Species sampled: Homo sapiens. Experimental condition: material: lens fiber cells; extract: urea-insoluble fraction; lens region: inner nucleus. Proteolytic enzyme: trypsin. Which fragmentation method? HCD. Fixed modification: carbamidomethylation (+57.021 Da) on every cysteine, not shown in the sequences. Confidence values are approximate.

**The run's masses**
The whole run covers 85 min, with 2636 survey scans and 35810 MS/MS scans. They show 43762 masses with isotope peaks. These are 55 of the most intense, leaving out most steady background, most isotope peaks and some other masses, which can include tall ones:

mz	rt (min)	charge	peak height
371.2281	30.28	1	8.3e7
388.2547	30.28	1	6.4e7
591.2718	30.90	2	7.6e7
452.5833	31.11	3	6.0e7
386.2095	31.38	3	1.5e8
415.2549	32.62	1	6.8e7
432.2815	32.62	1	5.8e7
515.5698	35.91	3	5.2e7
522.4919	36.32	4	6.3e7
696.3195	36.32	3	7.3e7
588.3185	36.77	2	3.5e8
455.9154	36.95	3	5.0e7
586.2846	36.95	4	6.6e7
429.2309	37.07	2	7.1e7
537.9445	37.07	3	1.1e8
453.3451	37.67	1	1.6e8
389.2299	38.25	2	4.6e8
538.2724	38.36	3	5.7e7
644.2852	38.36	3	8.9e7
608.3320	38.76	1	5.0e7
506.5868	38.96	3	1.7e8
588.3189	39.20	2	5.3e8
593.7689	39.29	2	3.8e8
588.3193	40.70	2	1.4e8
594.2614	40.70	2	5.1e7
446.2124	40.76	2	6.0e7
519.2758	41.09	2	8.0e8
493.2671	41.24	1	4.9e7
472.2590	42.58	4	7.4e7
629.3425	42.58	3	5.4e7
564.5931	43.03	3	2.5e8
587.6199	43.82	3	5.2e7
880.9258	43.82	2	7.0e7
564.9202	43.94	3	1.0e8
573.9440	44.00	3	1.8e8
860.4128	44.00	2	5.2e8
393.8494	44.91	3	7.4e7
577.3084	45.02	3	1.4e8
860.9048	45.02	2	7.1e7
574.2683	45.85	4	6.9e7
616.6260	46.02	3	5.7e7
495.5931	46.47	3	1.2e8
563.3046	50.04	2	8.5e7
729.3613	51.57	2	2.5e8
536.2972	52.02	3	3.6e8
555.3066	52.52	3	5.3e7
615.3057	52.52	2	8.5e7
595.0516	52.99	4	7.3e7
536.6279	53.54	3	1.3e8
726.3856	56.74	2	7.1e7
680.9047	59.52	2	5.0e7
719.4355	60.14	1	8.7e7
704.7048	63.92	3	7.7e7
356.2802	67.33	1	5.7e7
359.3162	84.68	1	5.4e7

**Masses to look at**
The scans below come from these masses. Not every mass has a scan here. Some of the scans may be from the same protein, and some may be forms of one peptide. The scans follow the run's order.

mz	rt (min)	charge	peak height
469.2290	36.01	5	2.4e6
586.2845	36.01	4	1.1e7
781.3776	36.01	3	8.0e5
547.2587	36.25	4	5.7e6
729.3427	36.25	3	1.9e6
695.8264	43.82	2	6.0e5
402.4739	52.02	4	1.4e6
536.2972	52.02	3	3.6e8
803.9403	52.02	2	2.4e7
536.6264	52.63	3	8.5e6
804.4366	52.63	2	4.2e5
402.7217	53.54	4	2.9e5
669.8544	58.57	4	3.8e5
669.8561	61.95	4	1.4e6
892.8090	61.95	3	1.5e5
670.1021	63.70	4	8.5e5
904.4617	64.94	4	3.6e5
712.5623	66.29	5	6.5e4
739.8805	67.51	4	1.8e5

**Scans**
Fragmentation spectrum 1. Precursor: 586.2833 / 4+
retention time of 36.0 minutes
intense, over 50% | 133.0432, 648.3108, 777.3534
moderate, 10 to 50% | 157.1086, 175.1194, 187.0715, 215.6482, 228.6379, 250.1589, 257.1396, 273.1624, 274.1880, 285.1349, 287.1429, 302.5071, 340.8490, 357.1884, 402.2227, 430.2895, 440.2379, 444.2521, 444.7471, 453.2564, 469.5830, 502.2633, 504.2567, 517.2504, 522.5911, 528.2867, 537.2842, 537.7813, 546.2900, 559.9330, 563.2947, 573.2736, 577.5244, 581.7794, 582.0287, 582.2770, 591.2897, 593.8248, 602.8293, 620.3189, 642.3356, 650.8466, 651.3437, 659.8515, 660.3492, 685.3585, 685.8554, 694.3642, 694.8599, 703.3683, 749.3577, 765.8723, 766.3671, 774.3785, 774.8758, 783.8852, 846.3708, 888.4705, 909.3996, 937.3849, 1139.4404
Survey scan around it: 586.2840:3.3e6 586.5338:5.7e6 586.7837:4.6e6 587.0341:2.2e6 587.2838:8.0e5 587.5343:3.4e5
Shortlist:
- RAEFSGECSNLADRGFDRVR [0.99]
Protein: Beta-crystallin B1 (CRYBB1, P53674)
Labelled peaks:
175.1194: y_1
274.1880: y_2
430.2895: y_3
215.6482: y_3²⁺
273.1624: y_4²⁺
453.2564: y_7²⁺
302.5071: y_7³⁺
340.8490: y_8³⁺
546.2900: y_9²⁺
602.8293: y_10²⁺
402.2227: y_10³⁺
659.8515: y_11²⁺
440.2379: y_11³⁺
703.3683: y_12²⁺
522.5911: y_13³⁺
357.1884: b_3
504.2567: b_4
591.2897: b_5
648.3108: b_6
777.3534: b_7
937.3849: b_8
157.1086: y_1-H2O
528.2867: y_4-NH3
444.2521: y_7-H2O²⁺
444.7471: y_7-NH3²⁺
537.2842: y_9-H2O²⁺
537.7813: y_9-NH3²⁺
593.8248: y_10-H2O²⁺
650.8466: y_11-H2O²⁺
651.3437: y_11-NH3²⁺
694.3642: y_12-H2O²⁺
694.8599: y_12-NH3²⁺
774.3785: y_13-H2O²⁺
774.8758: y_13-NH3²⁺
573.2736: b_5-H2O
287.1429: b_5-H2O²⁺
563.2947: a_5
620.3189: a_6
749.3577: a_7
581.7794: precursor-H2O⁴⁺
582.0287: precursor-NH3⁴⁺
187.0715: int GE
133.0432: imm(C(cam))
582.2770: precursor-NH3⁴⁺+i
660.3492: y_11²⁺+i

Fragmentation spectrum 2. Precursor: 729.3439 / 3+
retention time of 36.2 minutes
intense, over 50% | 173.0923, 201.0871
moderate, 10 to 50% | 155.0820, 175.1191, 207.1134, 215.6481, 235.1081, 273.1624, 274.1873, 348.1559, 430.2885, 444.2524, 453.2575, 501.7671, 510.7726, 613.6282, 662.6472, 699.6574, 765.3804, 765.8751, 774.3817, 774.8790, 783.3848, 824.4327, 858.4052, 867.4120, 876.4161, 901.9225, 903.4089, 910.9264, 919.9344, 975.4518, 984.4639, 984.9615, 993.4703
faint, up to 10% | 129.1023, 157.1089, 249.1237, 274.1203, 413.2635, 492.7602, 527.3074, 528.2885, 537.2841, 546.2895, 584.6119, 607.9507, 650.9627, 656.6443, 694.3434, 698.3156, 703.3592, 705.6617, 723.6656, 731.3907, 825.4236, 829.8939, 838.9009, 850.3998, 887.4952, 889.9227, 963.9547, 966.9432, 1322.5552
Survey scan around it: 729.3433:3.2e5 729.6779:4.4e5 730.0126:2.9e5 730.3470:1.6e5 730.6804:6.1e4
Against scan 1, this peptide measures about 156.09 Da lighter. Recurring here: scan 1's y_1, y_2, y_3, y_3²⁺, y_4²⁺, y_7²⁺ and y_9²⁺. Shifted by that mass: that scan's b_4 to 348.1559 (b_3 here).
Shortlist:
- AEFSGECSNLADRGFDRVR [0.99]
Protein: Beta-crystallin B1 (CRYBB1, P53674)
Labelled peaks:
175.1191: y_1
274.1873: y_2
430.2885: y_3
215.6481: y_3²⁺
273.1624: y_4²⁺
453.2575: y_7²⁺
510.7726: y_8²⁺
546.2895: y_9²⁺
783.3848: y_13²⁺
876.4161: y_15²⁺
919.9344: y_16²⁺
613.6282: y_16³⁺
993.4703: y_17²⁺
662.6472: y_17³⁺
705.6617: y_18³⁺
201.0871: b_2
348.1559: b_3
157.1089: y_1-H2O
413.2635: y_3-NH3
527.3074: y_4-H2O
528.2885: y_4-NH3
731.3907: y_6-H2O
887.4952: y_7-H2O
444.2524: y_7-H2O²⁺
501.7671: y_8-H2O²⁺
537.2841: y_9-H2O²⁺
774.3817: y_13-H2O²⁺
774.8790: y_13-NH3²⁺
838.9009: y_14-H2O²⁺
867.4120: y_15-H2O²⁺
910.9264: y_16-H2O²⁺
984.4639: y_17-H2O²⁺
984.9615: y_17-NH3²⁺
173.0923: a_2
723.6656: precursor-NH3³⁺
207.1134: int FS-CO
235.1081: int FS

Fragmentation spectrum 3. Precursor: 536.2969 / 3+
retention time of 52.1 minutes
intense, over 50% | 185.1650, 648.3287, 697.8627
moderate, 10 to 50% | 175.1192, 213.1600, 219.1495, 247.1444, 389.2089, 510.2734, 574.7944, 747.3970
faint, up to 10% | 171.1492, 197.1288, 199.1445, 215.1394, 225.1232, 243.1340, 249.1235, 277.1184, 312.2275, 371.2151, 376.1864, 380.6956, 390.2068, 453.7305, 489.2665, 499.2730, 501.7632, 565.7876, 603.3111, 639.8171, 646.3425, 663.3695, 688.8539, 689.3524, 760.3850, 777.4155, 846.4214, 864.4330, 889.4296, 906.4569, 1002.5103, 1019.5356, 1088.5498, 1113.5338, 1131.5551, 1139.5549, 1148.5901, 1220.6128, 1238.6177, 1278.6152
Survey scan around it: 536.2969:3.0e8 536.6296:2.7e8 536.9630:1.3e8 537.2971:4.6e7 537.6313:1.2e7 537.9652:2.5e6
Shortlist:
- LVVFELENFQGRR [0.99]
Protein: Beta-crystallin B1 (CRYBB1, P53674)
Labelled peaks:
175.1192: y_1
663.3695: y_5
777.4155: y_6
389.2089: y_6²⁺
906.4569: y_7
453.7305: y_7²⁺
1019.5356: y_8
510.2734: y_8²⁺
1148.5901: y_9
574.7944: y_9²⁺
648.3287: y_10²⁺
697.8627: y_11²⁺
747.3970: y_12²⁺
213.1600: b_2
312.2275: b_3
371.2151: y_3-NH3
499.2730: y_4-NH3
646.3425: y_5-NH3
760.3850: y_6-NH3
380.6956: y_6-NH3²⁺
889.4296: y_7-NH3
1002.5103: y_8-NH3
501.7632: y_8-NH3²⁺
1131.5551: y_9-NH3
565.7876: y_9-H2O²⁺
1278.6152: y_10-NH3
639.8171: y_10-NH3²⁺
688.8539: y_11-H2O²⁺
689.3524: y_11-NH3²⁺
185.1650: a_2
171.1492: int VV-CO
199.1445: int VV
215.1394: int EL-CO
219.1495: int VF-CO
225.1232: int EL-H2O
243.1340: int EL
247.1444: int VF
249.1235: int FE-CO
277.1184: int FE
376.1864: int VFE

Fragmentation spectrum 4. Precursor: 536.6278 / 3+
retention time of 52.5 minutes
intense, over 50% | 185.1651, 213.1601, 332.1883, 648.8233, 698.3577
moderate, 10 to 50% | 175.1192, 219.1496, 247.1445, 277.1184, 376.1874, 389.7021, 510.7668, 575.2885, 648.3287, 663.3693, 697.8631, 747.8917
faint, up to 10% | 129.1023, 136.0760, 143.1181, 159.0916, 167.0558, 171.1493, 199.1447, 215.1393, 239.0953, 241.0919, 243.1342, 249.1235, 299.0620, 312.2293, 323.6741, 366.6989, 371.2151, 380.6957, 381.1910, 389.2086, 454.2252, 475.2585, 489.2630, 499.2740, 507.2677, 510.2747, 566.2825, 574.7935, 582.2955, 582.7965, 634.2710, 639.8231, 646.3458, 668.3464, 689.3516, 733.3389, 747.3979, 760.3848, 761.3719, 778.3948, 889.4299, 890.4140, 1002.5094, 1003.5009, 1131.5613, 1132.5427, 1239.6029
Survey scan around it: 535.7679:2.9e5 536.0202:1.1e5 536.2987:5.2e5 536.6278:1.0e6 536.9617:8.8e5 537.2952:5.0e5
Relative to scan 3, the neutral mass is about 0.99 Da heavier. Recurring here: scan 3's b_2, b_3, y_1 and y_5. Shifted by that mass, divided by the ion's charge: that scan's y_6 to 778.3948, y_6²⁺ to 389.7021, y_7²⁺ to 454.2252, y_8²⁺ to 510.7668, y_9²⁺ to 575.2885.
Shortlist:
- LVVFELEN[+0.9840]FQGRR [0.99]
Protein: Beta-crystallin B1 (CRYBB1, P53674)
Labelled peaks:
175.1192: y_1
663.3693: y_5
332.1883: y_5²⁺
778.3948: y_6
389.7021: y_6²⁺
454.2252: y_7²⁺
510.7668: y_8²⁺
575.2885: y_9²⁺
648.8233: y_10²⁺
698.3577: y_11²⁺
747.8917: y_12²⁺
213.1601: b_2
312.2293: b_3
371.2151: y_3-NH3
499.2740: y_4-NH3
646.3458: y_5-NH3
323.6741: y_5-NH3²⁺
761.3719: y_6-NH3
381.1910: y_6-NH3²⁺
889.4299: y_7-H2O
890.4140: y_7-NH3
1002.5094: y_8-H2O
1003.5009: y_8-NH3
1131.5613: y_9-H2O
1132.5427: y_9-NH3
566.2825: y_9-H2O²⁺
639.8231: y_10-H2O²⁺
689.3516: y_11-H2O²⁺
185.1651: a_2
171.1493: int VV-CO
199.1447: int VV
215.1393: int EL-CO
219.1496: int VF-CO
243.1342: int EL
247.1445: int VF
249.1235: int FE-CO
277.1184: int FE
376.1874: int VFE
475.2585: int VVFE

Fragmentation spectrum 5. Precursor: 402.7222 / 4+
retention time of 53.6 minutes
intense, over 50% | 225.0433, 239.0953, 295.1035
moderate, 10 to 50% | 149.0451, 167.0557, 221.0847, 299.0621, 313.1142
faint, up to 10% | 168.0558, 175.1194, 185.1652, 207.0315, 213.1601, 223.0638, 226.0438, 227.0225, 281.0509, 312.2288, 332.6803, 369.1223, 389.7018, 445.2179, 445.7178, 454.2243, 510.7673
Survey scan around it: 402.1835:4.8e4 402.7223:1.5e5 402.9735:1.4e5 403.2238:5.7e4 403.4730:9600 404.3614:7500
Same neutral mass as scan 4, in a different charge state. A modification may sit on another residue here, which would move the fragments between the two sites. Shared peaks include that scan's b_2, b_3, y_1, y_6²⁺, y_7²⁺ and y_8²⁺.
Shortlist:
- LVVFELENFQ[+0.9840]GRR [0.75]
- LVVFELEN[+0.9840]FQGRR [0.10]
- none of these [0.15]
Protein: Beta-crystallin B1 (CRYBB1, P53674)
Labelled peaks (best match):
175.1194: y_1
332.6803: y_5²⁺
389.7018: y_6²⁺
454.2243: y_7²⁺
510.7673: y_8²⁺
213.1601: b_2
312.2288: b_3
445.2179: y_7-H2O²⁺
185.1652: a_2

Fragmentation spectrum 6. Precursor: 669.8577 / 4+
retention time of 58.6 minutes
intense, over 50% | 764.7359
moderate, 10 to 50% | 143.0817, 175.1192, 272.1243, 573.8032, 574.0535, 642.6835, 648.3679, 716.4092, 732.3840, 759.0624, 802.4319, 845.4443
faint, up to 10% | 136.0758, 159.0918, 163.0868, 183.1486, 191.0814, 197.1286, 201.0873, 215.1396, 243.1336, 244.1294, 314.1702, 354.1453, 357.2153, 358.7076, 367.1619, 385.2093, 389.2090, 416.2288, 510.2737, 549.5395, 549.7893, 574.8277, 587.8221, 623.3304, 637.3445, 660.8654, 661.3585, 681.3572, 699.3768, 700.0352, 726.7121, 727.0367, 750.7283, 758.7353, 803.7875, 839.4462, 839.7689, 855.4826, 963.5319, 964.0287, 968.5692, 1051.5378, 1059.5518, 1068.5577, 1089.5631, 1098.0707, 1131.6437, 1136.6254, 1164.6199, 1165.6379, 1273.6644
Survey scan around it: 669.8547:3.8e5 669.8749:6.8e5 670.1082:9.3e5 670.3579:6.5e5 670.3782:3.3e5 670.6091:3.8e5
Shortlist:
- AAELPPGN[+0.9840]YRLVVFELENFQGRR [0.40]
- none of these [0.60]
Protein: Beta-crystallin B1 (CRYBB1, P53674), if the peptide is right
Labelled peaks:
175.1192: y_1
389.2090: y_6²⁺
510.2737: y_8²⁺
642.6835: y_15³⁺
700.0352: y_17³⁺
1098.0707: y_18²⁺
732.3840: y_18³⁺
764.7359: y_19³⁺
802.4319: y_20³⁺
845.4443: y_21³⁺
143.0817: b_2
272.1243: b_3
385.2093: b_4
1089.5631: y_18-NH3²⁺
244.1294: a_3
357.2153: a_4
201.0873: int AE
215.1396: int EL-CO
243.1336: int EL
314.1702: int AEL
367.1619: int PPGN[+0.9840]
136.0758: imm(Y)

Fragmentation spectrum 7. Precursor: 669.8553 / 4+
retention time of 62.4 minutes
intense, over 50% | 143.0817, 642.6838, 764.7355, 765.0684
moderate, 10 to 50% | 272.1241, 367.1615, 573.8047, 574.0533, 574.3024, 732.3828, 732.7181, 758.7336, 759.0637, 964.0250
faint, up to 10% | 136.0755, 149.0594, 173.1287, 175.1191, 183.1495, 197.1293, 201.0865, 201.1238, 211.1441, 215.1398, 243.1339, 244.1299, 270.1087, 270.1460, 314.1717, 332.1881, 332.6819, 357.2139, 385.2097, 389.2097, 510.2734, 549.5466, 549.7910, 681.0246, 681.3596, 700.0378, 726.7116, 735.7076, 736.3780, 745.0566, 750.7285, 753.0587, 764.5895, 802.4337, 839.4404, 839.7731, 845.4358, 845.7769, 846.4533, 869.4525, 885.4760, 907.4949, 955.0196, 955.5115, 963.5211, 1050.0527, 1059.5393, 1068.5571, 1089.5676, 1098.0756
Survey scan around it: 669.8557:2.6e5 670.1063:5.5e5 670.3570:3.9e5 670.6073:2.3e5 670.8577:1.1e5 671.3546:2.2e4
Relative to scan 3, the neutral mass is about 1069.52 Da heavier. The peaks in common include that scan's y_1, y_6²⁺ and y_8²⁺.
Shortlist:
- AAELPPGN[+0.9840]YRLVVFELENFQGRR [0.90]
Protein: Beta-crystallin B1 (CRYBB1, P53674)
Labelled peaks:
175.1191: y_1
332.1881: y_5²⁺
389.2097: y_6²⁺
510.2734: y_8²⁺
963.5211: y_15²⁺
642.6838: y_15³⁺
681.0246: y_16³⁺
700.0378: y_17³⁺
1098.0756: y_18²⁺
732.3828: y_18³⁺
764.7355: y_19³⁺
802.4337: y_20³⁺
143.0817: b_2
272.1241: b_3
385.2097: b_4
1089.5676: y_18-NH3²⁺
244.1299: a_3
357.2139: a_4
183.1495: int LP-CO
201.0865: int AE
211.1441: int LP
215.1398: int EL-CO
243.1339: int EL
270.1087: int PGN[+0.9840]
314.1717: int AEL
367.1615: int PPGN[+0.9840]
136.0755: imm(Y)
681.3596: y_16³⁺+i
732.7181: y_18³⁺+i
765.0684: y_19³⁺+i
964.0250: y_15²⁺+i

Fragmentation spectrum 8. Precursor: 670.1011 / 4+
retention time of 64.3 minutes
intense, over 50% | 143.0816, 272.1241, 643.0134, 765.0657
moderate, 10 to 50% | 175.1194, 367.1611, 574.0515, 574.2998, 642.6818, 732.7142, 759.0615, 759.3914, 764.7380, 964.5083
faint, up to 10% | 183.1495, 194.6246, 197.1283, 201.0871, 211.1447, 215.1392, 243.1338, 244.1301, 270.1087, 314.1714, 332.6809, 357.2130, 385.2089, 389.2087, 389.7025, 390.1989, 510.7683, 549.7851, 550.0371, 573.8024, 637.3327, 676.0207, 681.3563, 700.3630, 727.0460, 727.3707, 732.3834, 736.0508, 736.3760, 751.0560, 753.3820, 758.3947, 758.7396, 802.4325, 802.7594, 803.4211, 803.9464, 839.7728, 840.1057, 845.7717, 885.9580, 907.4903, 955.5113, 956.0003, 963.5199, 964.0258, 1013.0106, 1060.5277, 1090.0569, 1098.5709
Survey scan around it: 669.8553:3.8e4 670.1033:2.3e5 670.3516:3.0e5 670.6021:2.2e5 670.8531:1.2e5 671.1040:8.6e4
Compared with scan 7, the neutral mass is about 0.98 Da heavier. The peaks in common include scan 7's b_2, b_3, b_4 and y_1. Moved by the same mass, divided by the ion's charge: scan 7's y_5²⁺ to 332.6809, y_6²⁺ to 389.7025, y_8²⁺ to 510.7683, y_15³⁺ to 643.0134, y_16³⁺ to 681.3563.
Shortlist:
- AAELPPGN[+0.9840]YRLVVFELENFQ[+0.9840]GRR [0.60]
- AAELPPGN[+0.9840]YRLVVFELEN[+0.9840]FQGRR [0.10]
- AAELPPGNYRLVVFELEN[+0.9840]FQ[+0.9840]GRR [0.05]
- none of these [0.25]
Protein: Beta-crystallin B1 (CRYBB1, P53674), if the peptide is right
Labelled peaks (best match):
175.1194: y_1
194.6246: y_3²⁺
332.6809: y_5²⁺
389.7025: y_6²⁺
510.7683: y_8²⁺
643.0134: y_15³⁺
681.3563: y_16³⁺
700.3630: y_17³⁺
1098.5709: y_18²⁺
732.7142: y_18³⁺
765.0657: y_19³⁺
802.7594: y_20³⁺
845.7717: y_21³⁺
143.0816: b_2
272.1241: b_3
385.2089: b_4
955.5113: y_15-NH3²⁺
1013.0106: y_16-NH3²⁺
1090.0569: y_18-NH3²⁺
244.1301: a_3
357.2130: a_4
183.1495: int LP-CO
201.0871: int AE
211.1447: int LP
215.1392: int EL-CO
243.1338: int EL
270.1087: int PGN[+0.9840]
314.1714: int AEL
367.1611: int PPGN[+0.9840]

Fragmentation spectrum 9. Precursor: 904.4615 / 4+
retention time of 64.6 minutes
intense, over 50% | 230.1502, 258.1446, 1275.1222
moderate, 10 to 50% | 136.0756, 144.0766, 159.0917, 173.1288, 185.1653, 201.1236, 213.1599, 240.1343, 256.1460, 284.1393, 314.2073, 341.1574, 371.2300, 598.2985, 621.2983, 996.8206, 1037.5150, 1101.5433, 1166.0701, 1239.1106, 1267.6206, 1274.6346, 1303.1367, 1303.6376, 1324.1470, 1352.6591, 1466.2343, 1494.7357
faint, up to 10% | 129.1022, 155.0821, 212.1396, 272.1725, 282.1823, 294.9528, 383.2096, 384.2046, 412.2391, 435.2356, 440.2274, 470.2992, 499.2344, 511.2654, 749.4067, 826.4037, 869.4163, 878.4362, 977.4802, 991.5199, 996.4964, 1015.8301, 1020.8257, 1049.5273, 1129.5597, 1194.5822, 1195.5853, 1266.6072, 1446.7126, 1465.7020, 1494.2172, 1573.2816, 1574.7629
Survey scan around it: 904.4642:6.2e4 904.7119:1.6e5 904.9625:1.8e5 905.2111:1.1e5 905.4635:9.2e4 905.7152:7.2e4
Shortlist: no confident match

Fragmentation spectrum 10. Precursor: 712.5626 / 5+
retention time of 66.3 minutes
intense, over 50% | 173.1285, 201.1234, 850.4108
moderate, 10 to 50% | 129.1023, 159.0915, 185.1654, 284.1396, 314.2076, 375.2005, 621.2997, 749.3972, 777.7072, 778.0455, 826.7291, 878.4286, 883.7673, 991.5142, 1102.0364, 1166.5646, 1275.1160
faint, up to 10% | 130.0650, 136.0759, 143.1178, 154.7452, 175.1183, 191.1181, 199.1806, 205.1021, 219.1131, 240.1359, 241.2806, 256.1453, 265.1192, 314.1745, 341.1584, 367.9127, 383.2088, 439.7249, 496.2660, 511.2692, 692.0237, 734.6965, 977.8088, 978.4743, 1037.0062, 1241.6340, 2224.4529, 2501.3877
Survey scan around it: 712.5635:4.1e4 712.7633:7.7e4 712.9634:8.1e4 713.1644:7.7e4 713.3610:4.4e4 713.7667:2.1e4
Shortlist:
- SIIVSAGPWVAFEQ[+0.9840]SNFRGEMFILEKGEYPR [0.65]
- SIIVSAGPWVAFEQSN[+0.9840]FRGEMFILEKGEYPR [0.10]
- SIIVSAGPWVAFEQSNFRGEMFILEKGEYPR via the M+1 peak [0.05]
- none of these [0.20]
Protein: Beta-crystallin B1 (CRYBB1, P53674)
Labelled peaks (best match):
175.1183: y_1
621.2997: y_5
749.3972: y_6
375.2005: y_6²⁺
878.4286: y_7
439.7249: y_7²⁺
991.5142: y_8
496.2660: y_8²⁺
1037.0062: y_17²⁺
734.6965: y_18³⁺
777.7072: y_19³⁺
826.7291: y_20³⁺
1275.1160: y_21²⁺
850.4108: y_21³⁺
977.8088: y_24³⁺
201.1234: b_2
314.2076: b_3
173.1285: a_2
191.1181: int AF-CO
219.1131: int AF
256.1453: int PW-CO
284.1396: int PW
341.1584: int GPW
383.2088: int PWV
136.0759: imm(Y)
159.0915: imm(W)
778.0455: y_19³⁺+i

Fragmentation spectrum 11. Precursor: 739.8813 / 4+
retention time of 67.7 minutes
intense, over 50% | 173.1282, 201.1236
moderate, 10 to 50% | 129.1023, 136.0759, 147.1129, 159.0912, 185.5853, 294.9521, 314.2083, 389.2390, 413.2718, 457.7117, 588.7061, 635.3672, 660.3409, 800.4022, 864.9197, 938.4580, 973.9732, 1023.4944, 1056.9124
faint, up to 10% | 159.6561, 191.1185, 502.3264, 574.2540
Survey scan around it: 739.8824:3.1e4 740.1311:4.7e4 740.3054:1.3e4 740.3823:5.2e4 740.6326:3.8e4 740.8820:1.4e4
Shortlist:
- SIIVSAGPWVAFEQSN[+0.9840]FRGEMFILEK [0.45]
- SIIVSAGPWVAFEQ[+0.9840]SNFRGEMFILEK [0.35]
- none of these [0.20]
Protein: Beta-crystallin B1 (CRYBB1, P53674)
Labelled peaks (best match):
147.1129: y_1
389.2390: y_3
502.3264: y_4
800.4022: y_13²⁺
864.9197: y_14²⁺
938.4580: y_15²⁺
973.9732: y_16²⁺
1023.4944: y_17²⁺
201.1236: b_2
314.2083: b_3
413.2718: b_4
129.1023: y_1-H2O
173.1282: a_2
159.0912: imm(W)

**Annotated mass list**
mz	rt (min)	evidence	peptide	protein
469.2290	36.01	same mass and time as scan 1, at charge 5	RAEFSGECSNLADRGFDRVR	CRYBB1
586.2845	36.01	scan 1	RAEFSGECSNLADRGFDRVR	CRYBB1
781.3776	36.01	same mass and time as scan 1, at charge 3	RAEFSGECSNLADRGFDRVR	CRYBB1
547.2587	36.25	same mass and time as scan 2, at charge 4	AEFSGECSNLADRGFDRVR	CRYBB1
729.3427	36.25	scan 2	AEFSGECSNLADRGFDRVR	CRYBB1
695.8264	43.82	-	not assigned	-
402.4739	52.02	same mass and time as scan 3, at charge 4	LVVFELENFQGRR	CRYBB1
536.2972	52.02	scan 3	LVVFELENFQGRR	CRYBB1
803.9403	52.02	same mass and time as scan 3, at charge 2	LVVFELENFQGRR	CRYBB1
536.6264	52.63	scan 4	LVVFELEN[+0.9840]FQGRR	CRYBB1
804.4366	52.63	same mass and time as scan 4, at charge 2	LVVFELEN[+0.9840]FQGRR	CRYBB1
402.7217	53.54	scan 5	LVVFELENFQ[+0.9840]GRR (site uncertain)	CRYBB1
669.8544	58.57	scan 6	AAELPPGN[+0.9840]YRLVVFELENFQGRR (only a guess)	CRYBB1, if the peptide is right
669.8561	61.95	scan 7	AAELPPGN[+0.9840]YRLVVFELENFQGRR	CRYBB1
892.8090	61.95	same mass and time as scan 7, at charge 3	AAELPPGN[+0.9840]YRLVVFELENFQGRR	CRYBB1
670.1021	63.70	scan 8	AAELPPGN[+0.9840]YRLVVFELENFQ[+0.9840]GRR (uncertain)	CRYBB1, if the peptide is right
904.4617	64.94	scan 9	not assigned	-
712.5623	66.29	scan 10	SIIVSAGPWVAFEQ[+0.9840]SNFRGEMFILEKGEYPR (modification uncertain)	CRYBB1
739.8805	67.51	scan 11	SIIVSAGPWVAFEQSN[+0.9840]FRGEMFILEK (site uncertain)	CRYBB1

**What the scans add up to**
- Scans 1, 2, 3, 4, 5, 7, 10 and 11: 6 peptides of Beta-crystallin B1 (CRYBB1, P53674). These scans cover residues 51-123 of its 252 residues. Scans 6 and 8 may belong here too.